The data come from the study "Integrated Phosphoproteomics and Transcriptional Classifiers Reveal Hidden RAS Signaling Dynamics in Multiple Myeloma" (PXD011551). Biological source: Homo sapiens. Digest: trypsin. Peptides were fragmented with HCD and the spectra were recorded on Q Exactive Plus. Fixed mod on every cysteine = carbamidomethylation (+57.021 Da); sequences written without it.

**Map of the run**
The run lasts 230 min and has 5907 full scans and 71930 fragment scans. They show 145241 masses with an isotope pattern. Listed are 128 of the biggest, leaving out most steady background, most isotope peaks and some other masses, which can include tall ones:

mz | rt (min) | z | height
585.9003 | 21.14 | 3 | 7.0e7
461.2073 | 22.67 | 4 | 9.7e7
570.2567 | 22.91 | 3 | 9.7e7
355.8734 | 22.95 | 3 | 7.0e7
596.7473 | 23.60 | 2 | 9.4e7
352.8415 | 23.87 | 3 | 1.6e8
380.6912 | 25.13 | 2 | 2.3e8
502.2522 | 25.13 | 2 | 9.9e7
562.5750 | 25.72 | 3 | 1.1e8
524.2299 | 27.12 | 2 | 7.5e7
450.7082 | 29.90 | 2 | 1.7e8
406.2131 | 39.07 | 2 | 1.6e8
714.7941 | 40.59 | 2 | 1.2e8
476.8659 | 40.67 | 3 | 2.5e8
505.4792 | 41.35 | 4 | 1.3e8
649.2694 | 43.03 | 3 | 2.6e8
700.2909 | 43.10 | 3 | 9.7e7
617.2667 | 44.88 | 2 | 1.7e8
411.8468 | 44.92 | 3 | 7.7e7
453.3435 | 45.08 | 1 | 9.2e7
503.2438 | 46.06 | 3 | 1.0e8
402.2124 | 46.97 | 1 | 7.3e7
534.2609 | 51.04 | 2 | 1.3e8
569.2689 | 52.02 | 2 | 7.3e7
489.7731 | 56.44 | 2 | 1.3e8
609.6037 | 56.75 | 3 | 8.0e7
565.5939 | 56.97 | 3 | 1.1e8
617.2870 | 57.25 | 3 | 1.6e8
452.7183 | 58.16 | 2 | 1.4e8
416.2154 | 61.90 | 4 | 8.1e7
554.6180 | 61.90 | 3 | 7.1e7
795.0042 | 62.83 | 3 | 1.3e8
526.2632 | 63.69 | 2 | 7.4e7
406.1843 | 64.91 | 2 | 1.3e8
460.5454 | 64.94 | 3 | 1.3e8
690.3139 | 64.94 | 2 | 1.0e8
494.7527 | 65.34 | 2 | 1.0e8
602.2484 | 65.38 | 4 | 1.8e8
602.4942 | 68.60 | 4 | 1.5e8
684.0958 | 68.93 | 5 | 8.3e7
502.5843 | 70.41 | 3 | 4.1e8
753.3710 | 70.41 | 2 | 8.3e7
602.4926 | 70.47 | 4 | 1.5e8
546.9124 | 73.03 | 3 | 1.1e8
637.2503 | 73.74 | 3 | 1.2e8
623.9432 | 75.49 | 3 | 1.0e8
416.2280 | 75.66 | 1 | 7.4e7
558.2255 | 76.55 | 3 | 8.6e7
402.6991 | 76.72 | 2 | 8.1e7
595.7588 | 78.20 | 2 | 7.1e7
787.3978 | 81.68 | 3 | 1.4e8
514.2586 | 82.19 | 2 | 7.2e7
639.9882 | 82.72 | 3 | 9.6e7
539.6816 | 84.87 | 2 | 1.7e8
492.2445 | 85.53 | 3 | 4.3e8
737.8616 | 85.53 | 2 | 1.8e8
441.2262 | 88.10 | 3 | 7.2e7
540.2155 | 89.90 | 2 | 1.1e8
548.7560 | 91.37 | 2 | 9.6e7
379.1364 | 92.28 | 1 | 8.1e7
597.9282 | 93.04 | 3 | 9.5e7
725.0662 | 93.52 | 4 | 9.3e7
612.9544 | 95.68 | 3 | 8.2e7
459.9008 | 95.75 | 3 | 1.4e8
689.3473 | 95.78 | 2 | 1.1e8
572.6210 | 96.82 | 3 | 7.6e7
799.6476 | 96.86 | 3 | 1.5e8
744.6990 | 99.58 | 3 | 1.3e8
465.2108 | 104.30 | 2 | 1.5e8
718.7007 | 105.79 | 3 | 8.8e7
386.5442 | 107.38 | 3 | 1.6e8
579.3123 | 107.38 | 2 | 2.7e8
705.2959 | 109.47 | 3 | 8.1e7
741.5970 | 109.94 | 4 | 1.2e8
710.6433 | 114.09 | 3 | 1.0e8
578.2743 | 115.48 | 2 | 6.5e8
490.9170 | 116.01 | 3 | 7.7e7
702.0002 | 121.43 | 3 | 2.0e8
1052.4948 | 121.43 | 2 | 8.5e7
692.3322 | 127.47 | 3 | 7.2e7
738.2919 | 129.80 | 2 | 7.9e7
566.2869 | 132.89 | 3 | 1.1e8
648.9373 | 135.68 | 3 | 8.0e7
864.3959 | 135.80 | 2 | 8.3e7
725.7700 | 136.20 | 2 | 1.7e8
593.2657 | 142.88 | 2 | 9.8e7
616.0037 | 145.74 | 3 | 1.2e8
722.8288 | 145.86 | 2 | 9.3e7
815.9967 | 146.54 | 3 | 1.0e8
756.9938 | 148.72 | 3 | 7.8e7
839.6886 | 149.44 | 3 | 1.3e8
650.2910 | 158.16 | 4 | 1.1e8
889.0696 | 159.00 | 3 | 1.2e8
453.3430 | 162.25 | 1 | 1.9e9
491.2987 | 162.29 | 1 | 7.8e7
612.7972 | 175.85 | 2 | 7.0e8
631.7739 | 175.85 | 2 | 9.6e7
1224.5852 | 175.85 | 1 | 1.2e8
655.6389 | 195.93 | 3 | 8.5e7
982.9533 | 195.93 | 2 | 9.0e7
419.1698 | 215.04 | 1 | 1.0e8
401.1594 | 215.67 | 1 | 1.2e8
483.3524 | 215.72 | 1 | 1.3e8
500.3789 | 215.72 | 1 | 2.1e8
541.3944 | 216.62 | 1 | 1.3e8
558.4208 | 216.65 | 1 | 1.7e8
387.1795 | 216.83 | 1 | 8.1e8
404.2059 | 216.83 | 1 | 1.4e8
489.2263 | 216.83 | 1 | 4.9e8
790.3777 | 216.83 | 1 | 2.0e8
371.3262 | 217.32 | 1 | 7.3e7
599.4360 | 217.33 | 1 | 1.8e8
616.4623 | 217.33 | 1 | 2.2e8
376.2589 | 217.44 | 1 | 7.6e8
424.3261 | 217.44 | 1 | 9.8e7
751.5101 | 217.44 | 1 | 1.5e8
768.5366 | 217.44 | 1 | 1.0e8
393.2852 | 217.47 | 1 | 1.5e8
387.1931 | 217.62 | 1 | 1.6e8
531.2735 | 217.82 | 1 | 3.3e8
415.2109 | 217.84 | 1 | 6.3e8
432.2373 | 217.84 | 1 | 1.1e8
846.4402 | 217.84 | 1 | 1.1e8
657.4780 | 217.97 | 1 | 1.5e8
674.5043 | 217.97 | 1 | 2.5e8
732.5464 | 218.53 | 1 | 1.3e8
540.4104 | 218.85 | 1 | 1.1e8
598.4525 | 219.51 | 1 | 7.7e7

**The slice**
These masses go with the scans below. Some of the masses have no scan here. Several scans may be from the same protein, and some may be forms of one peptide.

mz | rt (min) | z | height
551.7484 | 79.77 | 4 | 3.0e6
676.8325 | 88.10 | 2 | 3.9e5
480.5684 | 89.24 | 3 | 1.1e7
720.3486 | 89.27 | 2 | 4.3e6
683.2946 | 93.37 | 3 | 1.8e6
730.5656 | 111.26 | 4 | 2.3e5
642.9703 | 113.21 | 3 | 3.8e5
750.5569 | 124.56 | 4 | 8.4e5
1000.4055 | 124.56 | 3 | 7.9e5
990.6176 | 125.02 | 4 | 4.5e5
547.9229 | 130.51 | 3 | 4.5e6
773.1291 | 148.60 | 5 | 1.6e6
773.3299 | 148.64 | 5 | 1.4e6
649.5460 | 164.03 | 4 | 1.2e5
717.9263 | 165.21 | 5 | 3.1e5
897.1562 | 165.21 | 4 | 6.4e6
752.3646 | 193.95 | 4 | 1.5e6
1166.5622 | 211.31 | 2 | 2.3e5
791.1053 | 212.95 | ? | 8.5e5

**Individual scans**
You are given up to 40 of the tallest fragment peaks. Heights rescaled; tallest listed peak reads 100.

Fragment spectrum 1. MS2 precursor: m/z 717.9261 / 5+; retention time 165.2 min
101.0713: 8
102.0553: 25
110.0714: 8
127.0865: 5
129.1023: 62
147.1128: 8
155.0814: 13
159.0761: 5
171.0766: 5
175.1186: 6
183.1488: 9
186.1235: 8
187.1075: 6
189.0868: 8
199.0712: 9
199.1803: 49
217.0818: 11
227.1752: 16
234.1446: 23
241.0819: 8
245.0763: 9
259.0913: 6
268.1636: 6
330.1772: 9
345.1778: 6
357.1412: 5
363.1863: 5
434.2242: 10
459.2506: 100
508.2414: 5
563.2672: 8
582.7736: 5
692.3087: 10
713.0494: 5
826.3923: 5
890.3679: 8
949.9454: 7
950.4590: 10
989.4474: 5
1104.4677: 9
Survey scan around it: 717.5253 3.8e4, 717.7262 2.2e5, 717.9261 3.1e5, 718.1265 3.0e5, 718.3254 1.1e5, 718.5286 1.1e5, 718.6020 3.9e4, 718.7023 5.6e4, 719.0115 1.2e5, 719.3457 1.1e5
Best candidate: LLSESAQPLKKVEEEQEADEEDVS(+79.97)EEEAESK selected as M+1
Reliability: strong, 85%
Competing matches: -
Source protein: Thioredoxin-related transmembrane protein 1 (TMX1, Q9H3N1)
Fragment assignments: 101.0713 [imm. Q] | 102.0553 [imm. E] | 129.1023 [y1-H2O] | 147.1128 [y1] | 199.1803 [a2] | 227.1752 [b2] | 234.1446 [y2] | 345.1778 [y3-H2O] | 363.1863 [y3] | 434.2242 [y4] | 563.2672 [y5] | 692.3087 [y6] | 890.3679 [y8-H3PO4] | 989.4474 [y9-H3PO4] | 1104.4677 [y10-H3PO4]

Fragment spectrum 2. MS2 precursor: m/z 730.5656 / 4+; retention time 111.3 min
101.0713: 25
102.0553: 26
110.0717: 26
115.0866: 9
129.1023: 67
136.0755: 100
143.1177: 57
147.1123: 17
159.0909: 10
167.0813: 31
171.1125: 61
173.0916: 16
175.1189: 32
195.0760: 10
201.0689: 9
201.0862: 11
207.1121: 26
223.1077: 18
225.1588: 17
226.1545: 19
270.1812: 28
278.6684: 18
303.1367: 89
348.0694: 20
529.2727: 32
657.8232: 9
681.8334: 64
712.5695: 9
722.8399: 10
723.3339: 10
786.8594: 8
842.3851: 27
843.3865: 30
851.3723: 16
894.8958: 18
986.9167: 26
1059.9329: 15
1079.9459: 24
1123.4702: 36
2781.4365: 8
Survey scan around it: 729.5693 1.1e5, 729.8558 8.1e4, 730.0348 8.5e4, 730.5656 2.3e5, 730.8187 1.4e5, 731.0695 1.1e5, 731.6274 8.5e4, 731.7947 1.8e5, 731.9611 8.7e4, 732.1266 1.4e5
Best candidate: GLVAAYSGES(+79.97)DSEEEQERGGPEREEK selected as M+1
Reliability: strong, 85%
Competing matches: -
Source protein: Isoform 5 of RNA-binding protein 10 (RBM10, P98175-5) (or a close relative)
Fragment assignments: 101.0713 [imm. Q] | 102.0553 [imm. E] | 129.1023 [y1-H2O] | 136.0755 [imm. Y] | 143.1177 [a2] | 147.1123 [y1] | 171.1125 [b2] | 270.1812 [b3] | 529.2727 [y9²⁺] | 657.8232 [y11²⁺] | 786.8594 [y13²⁺] | 842.3851 [y14-H2O²⁺] | 851.3723 [y14²⁺] | 894.8958 [y15²⁺] | 986.9167 [y17-H3PO4²⁺] | 1079.9459 [y19-H3PO4²⁺] | 1123.4702 [y20-H3PO4²⁺]

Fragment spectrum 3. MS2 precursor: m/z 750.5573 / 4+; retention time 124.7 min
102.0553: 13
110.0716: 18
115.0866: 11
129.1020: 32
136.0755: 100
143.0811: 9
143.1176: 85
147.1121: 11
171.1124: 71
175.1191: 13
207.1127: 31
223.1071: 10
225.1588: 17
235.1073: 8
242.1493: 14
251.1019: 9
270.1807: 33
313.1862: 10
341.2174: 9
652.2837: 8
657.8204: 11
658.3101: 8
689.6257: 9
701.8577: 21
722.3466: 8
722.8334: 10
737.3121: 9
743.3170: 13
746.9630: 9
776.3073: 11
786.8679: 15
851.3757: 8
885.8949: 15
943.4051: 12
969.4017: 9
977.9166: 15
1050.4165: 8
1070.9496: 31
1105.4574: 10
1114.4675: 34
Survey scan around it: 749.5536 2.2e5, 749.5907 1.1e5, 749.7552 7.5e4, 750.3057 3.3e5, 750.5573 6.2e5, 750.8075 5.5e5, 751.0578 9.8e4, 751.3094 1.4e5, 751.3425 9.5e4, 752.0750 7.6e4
Best candidate: GLVAAYS(+79.97)GESDS(+79.97)EEEQERGGPEREEK selected as M+1
Reliability: weak, 40%
Competing matches: GLVAAYSGES(+79.97)DS(+79.97)EEEQERGGPEREEK selected as M+1, very weak, 25%; GLVAAY(+79.97)SGESDS(+79.97)EEEQERGGPEREEK selected as M+1, very weak, 25%
Localization is not certain.
Source protein: Isoform 5 of RNA-binding protein 10 (RBM10, P98175-5) (or a close relative)
Fragment assignments (top candidate): 102.0553 [imm. E] | 115.0866 [int AA-CO] | 129.1020 [y1-H2O] | 136.0755 [imm. Y] | 143.0811 [int AA] | 143.1176 [a2] | 147.1121 [y1] | 171.1124 [b2] | 207.1127 [int AY-CO] | 235.1073 [int AY] | 242.1493 [int VAA] | 270.1807 [b3] | 341.2174 [b4] | 657.8204 [y11²⁺] | 722.3466 [y12²⁺] | 786.8679 [y13²⁺] | 851.3757 [y14²⁺] | 885.8949 [y15-H3PO4²⁺] | 943.4051 [y16-H3PO4²⁺]

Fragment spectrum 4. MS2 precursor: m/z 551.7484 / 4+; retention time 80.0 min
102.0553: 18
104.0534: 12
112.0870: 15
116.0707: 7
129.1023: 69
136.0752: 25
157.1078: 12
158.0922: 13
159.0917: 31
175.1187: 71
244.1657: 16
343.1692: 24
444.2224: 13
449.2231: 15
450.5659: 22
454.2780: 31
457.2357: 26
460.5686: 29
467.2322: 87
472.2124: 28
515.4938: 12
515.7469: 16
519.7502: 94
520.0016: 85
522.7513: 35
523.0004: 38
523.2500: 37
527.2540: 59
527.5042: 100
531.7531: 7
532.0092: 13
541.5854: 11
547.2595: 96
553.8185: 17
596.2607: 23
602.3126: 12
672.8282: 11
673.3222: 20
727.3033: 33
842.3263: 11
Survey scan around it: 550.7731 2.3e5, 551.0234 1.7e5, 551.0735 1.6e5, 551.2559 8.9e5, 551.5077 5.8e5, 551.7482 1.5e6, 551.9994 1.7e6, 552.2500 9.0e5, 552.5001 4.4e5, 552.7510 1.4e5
Best candidate: RGPSS(+79.97)PRRPYQDMEYER
Reliability: moderate, 80%
Competing matches: RGPS(+79.97)SPRRPYQDMEYER, very weak, 10%
Localization is not certain.
Source protein: Isoform 5 of RNA-binding protein 10 (RBM10, P98175-5)
Fragment assignments (top candidate): 102.0553 [imm. E] | 104.0534 [imm. M] | 112.0870 [imm. R-NH3] | 136.0752 [imm. Y] | 157.1078 [y1-H2O] | 158.0922 [y1-NH3] | 175.1187 [y1] | 449.2231 [y3-H2O] | 467.2322 [y3] | 527.2540 [parent-H3PO4⁴⁺] | 527.5042 [parent-H3PO4⁴⁺+i] | 547.2595 [y12³⁺] | 596.2607 [y4] | 672.8282 [b11-H2O²⁺] | 673.3222 [b11-NH3²⁺] | 727.3033 [y5] | 842.3263 [y6]

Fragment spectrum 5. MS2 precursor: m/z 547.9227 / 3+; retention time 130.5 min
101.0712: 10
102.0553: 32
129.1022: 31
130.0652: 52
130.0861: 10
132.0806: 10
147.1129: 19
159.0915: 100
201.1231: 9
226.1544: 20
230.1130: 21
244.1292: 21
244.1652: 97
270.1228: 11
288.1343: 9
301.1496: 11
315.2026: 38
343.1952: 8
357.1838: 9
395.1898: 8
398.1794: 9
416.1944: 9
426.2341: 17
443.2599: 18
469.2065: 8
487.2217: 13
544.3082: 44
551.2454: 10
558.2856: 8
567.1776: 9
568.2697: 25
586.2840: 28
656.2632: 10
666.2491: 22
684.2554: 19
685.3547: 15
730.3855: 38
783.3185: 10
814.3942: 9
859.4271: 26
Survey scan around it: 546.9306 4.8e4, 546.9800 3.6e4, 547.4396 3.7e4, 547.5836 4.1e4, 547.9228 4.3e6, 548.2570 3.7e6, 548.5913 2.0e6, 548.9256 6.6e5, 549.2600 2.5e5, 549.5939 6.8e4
Best candidate: KDS(+79.97)SSVVEWTQAPK
Reliability: weak, 60%
Competing matches: KDSS(+79.97)SVVEWTQAPK, very weak, 30%; KDSSS(+79.97)VVEWTQAPK, very weak, 5%
Localization is not certain.
Source protein: Isoform 2 of TBC1 domain family member 15 (TBC1D15, Q8TC07-2) (or a close relative)
Fragment assignments (top candidate): 101.0712 [imm. Q] | 102.0553 [imm. E] | 129.1022 [y1-H2O] | 130.0861 [y1-NH3] | 147.1129 [y1] | 159.0915 [imm. W] | 226.1544 [y2-H2O] | 230.1130 [int TQ] | 244.1292 [b2] | 244.1652 [y2] | 270.1228 [int WT-H2O] | 288.1343 [int WT] | 301.1496 [int TQA] | 315.2026 [y3] | 357.1838 [y6-NH3²⁺] | 398.1794 [int WTQ-H2O] | 416.1944 [int WTQ] | 426.2341 [y4-NH3] | 443.2599 [y4] | 544.3082 [y5] | 567.1776 [b5-H2O] | 586.2840 [b6-H3PO4] | 656.2632 [a6] | 666.2491 [b6-H2O] | 684.2554 [b6] | 685.3547 [b7-H3PO4] | 730.3855 [y6] | 783.3185 [b7] | 814.3942 [b8-H3PO4] | 859.4271 [y7]

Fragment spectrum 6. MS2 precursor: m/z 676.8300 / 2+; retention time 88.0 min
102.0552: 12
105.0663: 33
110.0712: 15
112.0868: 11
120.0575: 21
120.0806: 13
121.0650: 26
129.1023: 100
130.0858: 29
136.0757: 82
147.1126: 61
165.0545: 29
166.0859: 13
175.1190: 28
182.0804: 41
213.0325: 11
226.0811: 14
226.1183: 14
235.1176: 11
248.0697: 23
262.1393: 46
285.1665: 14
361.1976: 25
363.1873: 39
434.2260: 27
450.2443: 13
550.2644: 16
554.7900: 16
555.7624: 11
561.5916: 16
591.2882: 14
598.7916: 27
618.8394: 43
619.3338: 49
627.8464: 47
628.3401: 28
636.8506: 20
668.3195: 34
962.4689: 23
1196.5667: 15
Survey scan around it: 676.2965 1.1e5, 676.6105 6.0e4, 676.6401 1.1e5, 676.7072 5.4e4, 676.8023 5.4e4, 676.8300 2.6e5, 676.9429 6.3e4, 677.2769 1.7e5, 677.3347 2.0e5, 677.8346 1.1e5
Best candidate: QRS(+79.97)LGPSLATDK
Reliability: weak, 55%
Competing matches: QRSLGPS(+79.97)LATDK, very weak, 35%
Localization is not certain.
Source protein: Thioredoxin-related transmembrane protein 1 (TMX1, Q9H3N1)
Fragment assignments (top candidate): 112.0868 [imm. R-NH3] | 129.1023 [y1-H2O] | 130.0858 [y1-NH3] | 147.1126 [y1] | 262.1393 [y2] | 285.1665 [b2] | 363.1873 [y3] | 434.2260 [y4] | 554.7900 [b11-H3PO4²⁺] | 627.8464 [parent-H3PO4²⁺] | 668.3195 [parent-NH3²⁺]

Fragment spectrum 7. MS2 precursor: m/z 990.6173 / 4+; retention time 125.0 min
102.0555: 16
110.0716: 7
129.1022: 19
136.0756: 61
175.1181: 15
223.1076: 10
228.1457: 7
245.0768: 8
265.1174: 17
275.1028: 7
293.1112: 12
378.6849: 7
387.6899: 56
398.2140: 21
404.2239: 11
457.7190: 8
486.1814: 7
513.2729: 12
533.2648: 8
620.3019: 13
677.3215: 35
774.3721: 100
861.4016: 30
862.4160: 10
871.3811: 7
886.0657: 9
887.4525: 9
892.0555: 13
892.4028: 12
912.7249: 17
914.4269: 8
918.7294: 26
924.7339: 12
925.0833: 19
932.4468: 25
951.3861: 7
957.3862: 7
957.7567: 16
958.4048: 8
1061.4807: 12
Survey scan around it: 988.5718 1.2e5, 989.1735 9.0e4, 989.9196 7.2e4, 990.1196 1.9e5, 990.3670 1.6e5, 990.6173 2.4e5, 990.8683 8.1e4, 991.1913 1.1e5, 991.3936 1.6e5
Best candidate: EYGSQEGKHDYDDS(+79.97)SEEQS(+79.97)AEDSYEASPGSETQR selected as M+2
Reliability: very weak, 5%
Competing matches: EYGS(+79.97)QEGKHDYDDSSEEQS(+79.97)AEDSYEASPGSETQR selected as M+2, very weak, 5%; EYGS(+79.97)QEGKHDYDDS(+79.97)SEEQSAEDSYEASPGSETQR selected as M+2, very weak, 5%; EYGS(+79.97)QEGKHDYDDSS(+79.97)EEQSAEDSYEASPGSETQR selected as M+2, very weak, 5%
Localization is not certain.
Source protein: Isoform 5 of RNA-binding protein 10 (RBM10, P98175-5) (or a close relative), if the peptide is right
Fragment assignments (top candidate): 102.0555 [a1] | 110.0716 [imm. H] | 136.0756 [imm. Y] | 175.1181 [y1] | 245.0768 [int ED] | 265.1174 [a2] | 275.1028 [b2-H2O] | 293.1112 [b2] | 378.6849 [y7-H2O²⁺] | 387.6899 [y7²⁺] | 404.2239 [y3] | 457.7190 [y9-H2O²⁺] | 533.2648 [y4] | 620.3019 [y5] | 677.3215 [y6] | 774.3721 [y7] | 861.4016 [y8] | 914.4269 [y9-H2O] | 932.4468 [y9] | 1061.4807 [y10]

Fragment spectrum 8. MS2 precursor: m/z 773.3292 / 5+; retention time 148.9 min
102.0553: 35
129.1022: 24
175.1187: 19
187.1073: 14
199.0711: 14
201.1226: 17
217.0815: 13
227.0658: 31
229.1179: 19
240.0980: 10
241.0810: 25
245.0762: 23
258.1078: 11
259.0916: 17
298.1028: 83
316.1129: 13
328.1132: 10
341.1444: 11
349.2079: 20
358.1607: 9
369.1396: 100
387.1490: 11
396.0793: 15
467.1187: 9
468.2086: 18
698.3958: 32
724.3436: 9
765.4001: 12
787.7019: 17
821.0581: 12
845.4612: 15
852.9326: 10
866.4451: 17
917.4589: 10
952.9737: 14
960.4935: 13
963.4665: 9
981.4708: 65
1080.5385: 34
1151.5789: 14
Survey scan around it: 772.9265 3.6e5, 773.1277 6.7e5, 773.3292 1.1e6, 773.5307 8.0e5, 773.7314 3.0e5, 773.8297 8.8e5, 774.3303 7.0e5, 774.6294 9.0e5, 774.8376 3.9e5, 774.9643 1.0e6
Best candidate: VEEEQEADEEDVS(+79.97)EEEAESKEGTNKDFPQNAIR selected as M+2
Reliability: strong, 85%
Competing matches: -
Source protein: Thioredoxin-related transmembrane protein 1 (TMX1, Q9H3N1)
Fragment assignments: 102.0553 [imm. E] | 175.1187 [y1] | 201.1226 [a2] | 229.1179 [b2] | 358.1607 [b3] | 698.3958 [y6] | 845.4612 [y7] | 852.9326 [y15²⁺] | 917.4589 [y16²⁺] | 952.9737 [y17²⁺] | 960.4935 [y8]

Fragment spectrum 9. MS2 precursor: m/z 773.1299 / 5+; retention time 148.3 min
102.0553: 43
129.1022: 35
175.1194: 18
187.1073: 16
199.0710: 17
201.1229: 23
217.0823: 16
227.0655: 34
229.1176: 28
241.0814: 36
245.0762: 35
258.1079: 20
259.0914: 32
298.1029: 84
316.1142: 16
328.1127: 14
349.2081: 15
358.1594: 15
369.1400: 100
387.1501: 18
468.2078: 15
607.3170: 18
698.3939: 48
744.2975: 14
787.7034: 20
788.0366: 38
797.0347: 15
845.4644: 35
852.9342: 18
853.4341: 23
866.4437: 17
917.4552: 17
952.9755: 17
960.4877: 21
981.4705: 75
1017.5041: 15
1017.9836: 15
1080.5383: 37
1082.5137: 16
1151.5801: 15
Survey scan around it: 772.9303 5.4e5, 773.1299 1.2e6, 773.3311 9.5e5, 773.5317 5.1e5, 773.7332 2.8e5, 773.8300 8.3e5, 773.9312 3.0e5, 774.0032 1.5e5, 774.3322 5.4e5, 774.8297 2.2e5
Best candidate: VEEEQEADEEDVS(+79.97)EEEAESKEGTNKDFPQNAIR selected as M+1
Reliability: strong, 90%
Competing matches: -
Source protein: Thioredoxin-related transmembrane protein 1 (TMX1, Q9H3N1)
Fragment assignments: 102.0553 [imm. E] | 175.1194 [y1] | 201.1229 [a2] | 229.1176 [b2] | 298.1029 [int EAD-H2O] | 316.1142 [int EAD] | 358.1594 [b3] | 369.1400 [int EEQ-H2O] | 387.1501 [int EEQ] | 698.3939 [y6] | 744.2975 [b6] | 845.4644 [y7] | 852.9342 [y15²⁺] | 853.4341 [y15²⁺+i] | 917.4552 [y16²⁺] | 952.9755 [y17²⁺] | 960.4877 [y8] | 1017.5041 [y18²⁺]

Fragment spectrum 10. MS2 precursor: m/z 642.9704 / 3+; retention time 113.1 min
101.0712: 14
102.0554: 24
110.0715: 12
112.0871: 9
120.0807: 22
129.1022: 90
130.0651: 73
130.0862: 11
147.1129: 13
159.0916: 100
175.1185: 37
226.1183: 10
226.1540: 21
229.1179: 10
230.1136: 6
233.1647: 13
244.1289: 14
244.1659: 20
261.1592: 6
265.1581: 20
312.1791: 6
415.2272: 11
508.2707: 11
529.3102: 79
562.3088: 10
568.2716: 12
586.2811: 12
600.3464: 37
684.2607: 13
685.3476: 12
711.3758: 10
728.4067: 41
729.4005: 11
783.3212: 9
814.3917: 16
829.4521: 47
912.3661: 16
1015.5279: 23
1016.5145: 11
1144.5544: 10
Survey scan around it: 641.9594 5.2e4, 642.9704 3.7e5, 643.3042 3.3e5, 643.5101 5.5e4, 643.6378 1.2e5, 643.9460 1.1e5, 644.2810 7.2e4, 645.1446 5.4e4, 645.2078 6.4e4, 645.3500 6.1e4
Best candidate: KDS(+79.97)SSVVEWTQAPKER
Reliability: weak, 45%
Competing matches: KDSS(+79.97)SVVEWTQAPKER, very weak, 30%; KDSSS(+79.97)VVEWTQAPKER, very weak, 25%
Localization is not certain.
Source protein: Isoform 2 of TBC1 domain family member 15 (TBC1D15, Q8TC07-2) (or a close relative)
Fragment assignments (top candidate): 101.0712 [imm. Q] | 102.0554 [imm. E] | 112.0871 [imm. R-NH3] | 159.0916 [imm. W] | 175.1185 [y1] | 226.1183 [b2-H2O] | 226.1540 [int PK] | 229.1179 [int VE] | 230.1136 [int TQ] | 244.1289 [b2] | 265.1581 [y4²⁺] | 415.2272 [y7²⁺] | 508.2707 [y8²⁺] | 529.3102 [y4] | 586.2811 [b6-H3PO4] | 600.3464 [y5] | 684.2607 [b6] | 685.3476 [b7-H3PO4] | 711.3758 [y6-NH3] | 728.4067 [y6] | 783.3212 [b7] | 814.3917 [b8-H3PO4] | 829.4521 [y7] | 912.3661 [b8] | 1015.5279 [y8] | 1144.5544 [y9]

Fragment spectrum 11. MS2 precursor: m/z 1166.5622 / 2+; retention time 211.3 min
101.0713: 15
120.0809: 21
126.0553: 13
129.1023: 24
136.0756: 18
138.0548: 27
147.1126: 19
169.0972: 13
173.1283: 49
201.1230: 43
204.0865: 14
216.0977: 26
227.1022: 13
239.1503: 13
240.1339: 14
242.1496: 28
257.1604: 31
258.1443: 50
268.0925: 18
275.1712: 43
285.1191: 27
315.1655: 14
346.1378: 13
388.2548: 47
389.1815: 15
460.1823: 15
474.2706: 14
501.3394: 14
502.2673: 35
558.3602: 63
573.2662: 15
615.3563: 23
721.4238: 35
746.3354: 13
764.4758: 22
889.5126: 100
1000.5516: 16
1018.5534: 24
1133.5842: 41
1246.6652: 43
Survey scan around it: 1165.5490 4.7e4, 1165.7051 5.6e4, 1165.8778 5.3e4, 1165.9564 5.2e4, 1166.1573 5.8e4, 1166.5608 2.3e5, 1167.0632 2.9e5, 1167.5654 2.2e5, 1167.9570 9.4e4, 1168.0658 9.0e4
Best candidate: SLSQS(+79.97)FENLLDEPAYGLIQK
Reliability: moderate, 75%
Competing matches: SLS(+79.97)QSFENLLDEPAYGLIQK, very weak, 20%
Localization is not certain.
Source protein: Isoform 2 of TBC1 domain family member 15 (TBC1D15, Q8TC07-2) (or a close relative)
Fragment assignments (top candidate): 101.0713 [imm. Q] | 120.0809 [imm. F] | 129.1023 [y1-H2O] | 136.0756 [imm. Y] | 147.1126 [y1] | 169.0972 [int PA] | 173.1283 [a2] | 201.1230 [b2] | 216.0977 [int SQ] | 227.1022 [int EP] | 242.1496 [int IQ] | 257.1604 [y2-H2O] | 258.1443 [y2-NH3] | 275.1712 [y2] | 388.2548 [y3] | 389.1815 [int PAYG] | 501.3394 [y4] | 502.2673 [int PAYGL] | 558.3602 [y5] | 721.4238 [y6] | 889.5126 [y8] | 1000.5516 [y9-H2O] | 1018.5534 [y9] | 1133.5842 [y10] | 1246.6652 [y11]

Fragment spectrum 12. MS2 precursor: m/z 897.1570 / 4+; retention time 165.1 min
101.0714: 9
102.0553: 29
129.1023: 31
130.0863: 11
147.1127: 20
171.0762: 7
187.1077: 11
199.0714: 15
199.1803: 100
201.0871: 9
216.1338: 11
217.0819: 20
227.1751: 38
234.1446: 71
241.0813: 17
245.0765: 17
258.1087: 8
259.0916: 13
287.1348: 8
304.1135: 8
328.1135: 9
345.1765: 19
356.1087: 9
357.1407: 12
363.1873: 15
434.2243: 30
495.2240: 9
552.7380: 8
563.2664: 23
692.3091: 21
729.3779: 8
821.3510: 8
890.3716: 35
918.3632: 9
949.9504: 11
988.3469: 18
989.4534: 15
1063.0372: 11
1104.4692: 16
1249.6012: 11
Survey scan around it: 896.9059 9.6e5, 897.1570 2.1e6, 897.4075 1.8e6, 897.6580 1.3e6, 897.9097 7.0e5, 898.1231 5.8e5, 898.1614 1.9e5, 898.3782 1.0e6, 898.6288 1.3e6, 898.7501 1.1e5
Best candidate: LLSESAQPLKKVEEEQEADEEDVS(+79.97)EEEAESK selected as M+1
Reliability: strong, 90%
Competing matches: -
Source protein: Thioredoxin-related transmembrane protein 1 (TMX1, Q9H3N1)
Fragment assignments: 101.0714 [imm. Q] | 102.0553 [imm. E] | 129.1023 [y1-H2O] | 130.0863 [y1-NH3] | 147.1127 [y1] | 199.0714 [int SE-H2O] | 199.1803 [a2] | 201.0871 [int EA] | 216.1338 [y2-H2O] | 217.0819 [int SE] | 227.1751 [b2] | 234.1446 [y2] | 241.0813 [int EE-H2O] | 245.0765 [int DE] | 258.1087 [int EQ] | 259.0916 [int EE] | 287.1348 [int SAQ] | 304.1135 [int SES] | 345.1765 [y3-H2O] | 363.1873 [y3] | 434.2243 [y4] | 495.2240 [y9-H3PO4²⁺] | 552.7380 [y10-H3PO4²⁺] | 563.2664 [y5] | 692.3091 [y6] | 729.3779 [b7] | 821.3510 [y7] | 890.3716 [y8-H3PO4] | 988.3469 [y8] | 1063.0372 [b19²⁺] | 1104.4692 [y10-H3PO4] | 1249.6012 [b22²⁺]

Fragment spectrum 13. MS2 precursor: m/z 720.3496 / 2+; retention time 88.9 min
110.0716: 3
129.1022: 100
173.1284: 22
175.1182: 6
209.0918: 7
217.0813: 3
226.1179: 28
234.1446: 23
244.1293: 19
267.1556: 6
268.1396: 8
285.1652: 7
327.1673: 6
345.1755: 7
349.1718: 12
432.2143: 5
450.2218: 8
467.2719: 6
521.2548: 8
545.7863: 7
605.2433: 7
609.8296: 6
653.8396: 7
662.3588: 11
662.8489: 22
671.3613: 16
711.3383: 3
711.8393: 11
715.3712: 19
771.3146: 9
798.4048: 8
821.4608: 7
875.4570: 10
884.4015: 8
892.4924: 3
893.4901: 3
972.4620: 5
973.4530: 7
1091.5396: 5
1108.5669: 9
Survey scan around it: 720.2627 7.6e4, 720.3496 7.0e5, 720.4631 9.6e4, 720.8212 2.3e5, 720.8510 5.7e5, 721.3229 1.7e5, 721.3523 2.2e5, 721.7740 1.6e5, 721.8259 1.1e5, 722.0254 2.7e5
Best candidate: QRS(+79.97)LGPSLATDKS
Reliability: very strong, 98%
Competing matches: -
Source protein: Thioredoxin-related transmembrane protein 1 (TMX1, Q9H3N1)
Fragment assignments: 234.1446 [y2] | 267.1556 [b2-H2O] | 268.1396 [b2-NH3] | 285.1652 [b2] | 327.1673 [int TDK-H2O] | 345.1755 [int TDK] | 349.1718 [y3] | 432.2143 [y4-H2O] | 450.2218 [y4] | 467.2719 [b4-H3PO4] | 521.2548 [y5] | 605.2433 [b5-NH3] | 671.3613 [parent-H3PO4²⁺] | 711.3383 [parent-H2O²⁺] | 711.8393 [parent-NH3²⁺] | 821.4608 [b8-H3PO4] | 875.4570 [y9] | 892.4924 [b9-H3PO4] | 893.4901 [b9-H3PO4+i] | 972.4620 [b9-H2O] | 973.4530 [b9-NH3] | 1091.5396 [b10] | 1108.5669 [b11-H3PO4]

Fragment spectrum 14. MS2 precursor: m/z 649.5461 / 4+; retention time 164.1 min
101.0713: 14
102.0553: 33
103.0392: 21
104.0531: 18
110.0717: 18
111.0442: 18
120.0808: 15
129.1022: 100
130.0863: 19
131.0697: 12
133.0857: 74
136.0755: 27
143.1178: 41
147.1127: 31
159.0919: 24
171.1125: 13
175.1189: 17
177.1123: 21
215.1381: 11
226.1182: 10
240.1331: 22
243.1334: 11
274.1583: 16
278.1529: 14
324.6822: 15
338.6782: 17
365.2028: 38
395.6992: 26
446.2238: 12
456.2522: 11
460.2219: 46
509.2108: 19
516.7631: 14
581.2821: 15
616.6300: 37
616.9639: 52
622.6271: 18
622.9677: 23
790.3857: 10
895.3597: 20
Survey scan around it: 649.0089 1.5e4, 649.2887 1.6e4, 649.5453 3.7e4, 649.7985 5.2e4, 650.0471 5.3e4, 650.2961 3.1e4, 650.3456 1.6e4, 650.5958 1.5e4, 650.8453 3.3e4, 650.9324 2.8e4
Best candidate: RAHLS(+79.97)ENELEALEKNDMEQMK
Reliability: very strong, 99%
Competing matches: -
Source protein: Isoform 5 of RNA-binding protein 10 (RBM10, P98175-5) (or a close relative)
Fragment assignments: 101.0713 [imm. Q] | 102.0553 [imm. E] | 104.0531 [imm. M] | 110.0717 [imm. H] | 129.1022 [y1-H2O] | 130.0863 [y1-NH3] | 147.1127 [y1] | 274.1583 [b5-H3PO4²⁺] | 278.1529 [y2] | 338.6782 [b6-H3PO4²⁺] | 365.2028 [b3] | 395.6992 [b7-H3PO4²⁺] | 460.2219 [b8-H3PO4²⁺] | 509.2108 [b8²⁺] | 516.7631 [b9-H3PO4²⁺] | 581.2821 [b10-H3PO4²⁺] | 895.3597 [y7]

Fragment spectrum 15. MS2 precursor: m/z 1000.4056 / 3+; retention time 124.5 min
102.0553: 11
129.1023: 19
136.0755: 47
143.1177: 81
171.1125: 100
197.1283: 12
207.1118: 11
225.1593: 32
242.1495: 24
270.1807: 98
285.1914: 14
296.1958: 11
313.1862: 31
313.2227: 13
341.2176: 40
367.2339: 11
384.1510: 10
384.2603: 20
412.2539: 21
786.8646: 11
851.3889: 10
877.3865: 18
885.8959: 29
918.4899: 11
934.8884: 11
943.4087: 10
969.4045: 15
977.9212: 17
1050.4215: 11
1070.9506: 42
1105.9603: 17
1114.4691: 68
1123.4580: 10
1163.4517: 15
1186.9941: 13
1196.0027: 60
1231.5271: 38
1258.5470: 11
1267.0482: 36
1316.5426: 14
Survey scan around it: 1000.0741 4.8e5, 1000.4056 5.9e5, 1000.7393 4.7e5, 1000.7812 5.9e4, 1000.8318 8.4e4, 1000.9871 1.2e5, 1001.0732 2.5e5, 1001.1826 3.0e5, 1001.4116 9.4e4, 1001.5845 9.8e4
Best candidate: GLVAAYS(+79.97)GESDS(+79.97)EEEQERGGPEREEK selected as M+1
Reliability: weak, 45%
Competing matches: GLVAAYSGES(+79.97)DS(+79.97)EEEQERGGPEREEK selected as M+1, weak, 40%
Localization is not certain.
Source protein: Isoform 5 of RNA-binding protein 10 (RBM10, P98175-5) (or a close relative)
Fragment assignments (top candidate): 102.0553 [imm. E] | 129.1023 [y1-H2O] | 136.0755 [imm. Y] | 143.1177 [a2] | 171.1125 [b2] | 242.1495 [int VAA] | 270.1807 [b3] | 313.2227 [a4] | 341.2176 [b4] | 384.2603 [a5] | 412.2539 [b5] | 786.8646 [y13²⁺] | 851.3889 [y14²⁺] | 885.8959 [y15-H3PO4²⁺] | 934.8884 [y15²⁺] | 943.4087 [y16-H3PO4²⁺] | 1163.4517 [y20-H3PO4²⁺]

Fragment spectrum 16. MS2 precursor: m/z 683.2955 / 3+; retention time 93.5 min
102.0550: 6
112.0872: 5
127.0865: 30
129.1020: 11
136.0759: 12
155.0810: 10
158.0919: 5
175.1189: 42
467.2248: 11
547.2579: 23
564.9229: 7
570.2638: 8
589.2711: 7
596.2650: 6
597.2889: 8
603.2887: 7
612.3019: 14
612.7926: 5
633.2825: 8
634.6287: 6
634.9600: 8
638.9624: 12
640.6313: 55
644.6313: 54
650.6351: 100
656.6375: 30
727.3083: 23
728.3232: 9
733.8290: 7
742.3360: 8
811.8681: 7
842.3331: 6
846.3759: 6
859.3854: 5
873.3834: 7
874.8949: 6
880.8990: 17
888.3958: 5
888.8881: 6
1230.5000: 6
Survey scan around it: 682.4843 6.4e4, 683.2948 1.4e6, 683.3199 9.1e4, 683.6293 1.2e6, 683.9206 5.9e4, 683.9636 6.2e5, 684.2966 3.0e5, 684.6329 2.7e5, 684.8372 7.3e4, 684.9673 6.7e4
Best candidate: GPSS(+79.97)PRRPYQDMEYER
Reliability: weak, 60%
Competing matches: GPS(+79.97)SPRRPYQDMEYER, very weak, 25%
Localization is not certain.
Source protein: Isoform 5 of RNA-binding protein 10 (RBM10, P98175-5)
Fragment assignments (top candidate): 102.0550 [imm. E] | 112.0872 [imm. R-NH3] | 127.0865 [a2] | 136.0759 [imm. Y] | 155.0810 [b2] | 158.0919 [y1-NH3] | 175.1189 [y1] | 467.2248 [y3] | 596.2650 [y4] | 612.3019 [b11-H3PO4²⁺] | 650.6351 [parent-H3PO4³⁺] | 727.3083 [y5] | 742.3360 [b13-H3PO4²⁺] | 811.8681 [y12-NH3²⁺] | 842.3331 [y6] | 888.3958 [b15-H3PO4²⁺] | 1230.5000 [y9]

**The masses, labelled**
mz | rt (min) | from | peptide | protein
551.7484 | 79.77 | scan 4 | RGPSS(+79.97)PRRPYQDMEYER (site uncertain) | RBM10
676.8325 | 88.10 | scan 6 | QRS(+79.97)LGPSLATDK (site uncertain) | TMX1
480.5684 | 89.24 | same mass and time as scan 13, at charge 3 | QRS(+79.97)LGPSLATDKS | TMX1
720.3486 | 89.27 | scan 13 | QRS(+79.97)LGPSLATDKS | TMX1
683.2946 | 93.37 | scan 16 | GPSS(+79.97)PRRPYQDMEYER (site uncertain) | RBM10
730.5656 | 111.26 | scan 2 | GLVAAYSGES(+79.97)DSEEEQERGGPEREEK selected as M+1 | RBM10 (or a close relative)
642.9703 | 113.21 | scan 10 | KDS(+79.97)SSVVEWTQAPKER (site uncertain) | TBC1D15 (or a close relative)
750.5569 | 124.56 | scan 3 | GLVAAYS(+79.97)GESDS(+79.97)EEEQERGGPEREEK selected as M+1 (site uncertain) | RBM10 (or a close relative)
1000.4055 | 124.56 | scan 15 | GLVAAYS(+79.97)GESDS(+79.97)EEEQERGGPEREEK selected as M+1 (site uncertain) | RBM10 (or a close relative)
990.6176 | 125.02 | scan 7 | EYGSQEGKHDYDDS(+79.97)SEEQS(+79.97)AEDSYEASPGSETQR selected as M+2 (only a guess) | RBM10 (or a close relative), if the peptide is right
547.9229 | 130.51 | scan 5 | KDS(+79.97)SSVVEWTQAPK (site uncertain) | TBC1D15 (or a close relative)
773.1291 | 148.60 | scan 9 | VEEEQEADEEDVS(+79.97)EEEAESKEGTNKDFPQNAIR selected as M+1 | TMX1
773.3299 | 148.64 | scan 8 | VEEEQEADEEDVS(+79.97)EEEAESKEGTNKDFPQNAIR selected as M+2 | TMX1
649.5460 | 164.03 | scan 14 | RAHLS(+79.97)ENELEALEKNDMEQMK | RBM10 (or a close relative)
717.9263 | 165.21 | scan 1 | LLSESAQPLKKVEEEQEADEEDVS(+79.97)EEEAESK selected as M+1 | TMX1
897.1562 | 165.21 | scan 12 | LLSESAQPLKKVEEEQEADEEDVS(+79.97)EEEAESK selected as M+1 | TMX1
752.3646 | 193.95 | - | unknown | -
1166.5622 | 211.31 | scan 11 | SLSQS(+79.97)FENLLDEPAYGLIQK (site uncertain) | TBC1D15 (or a close relative)
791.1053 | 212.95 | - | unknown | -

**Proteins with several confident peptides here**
- Scans 1, 6, 8, 9, 12 and 13: 4 peptides of Thioredoxin-related transmembrane protein 1 (TMX1, Q9H3N1). These scans cover residues 224-280 of its 280 residues.
- Scans 2, 3, 4, 14, 15 and 16: 4 peptides of Isoform 5 of RNA-binding protein 10 (RBM10, P98175-5). These scans cover residues 54-70, 792-817 and 858-878 of its 995 residues. 2 of the peptides could also come from a close relative. Scan 7 may belong here too.
- Scans 5, 10 and 11: 3 peptides of Isoform 2 of TBC1 domain family member 15 (TBC1D15, Q8TC07-2). These scans cover residues 68-83 and 201-220 of its 674 residues. Each could also come from a close relative.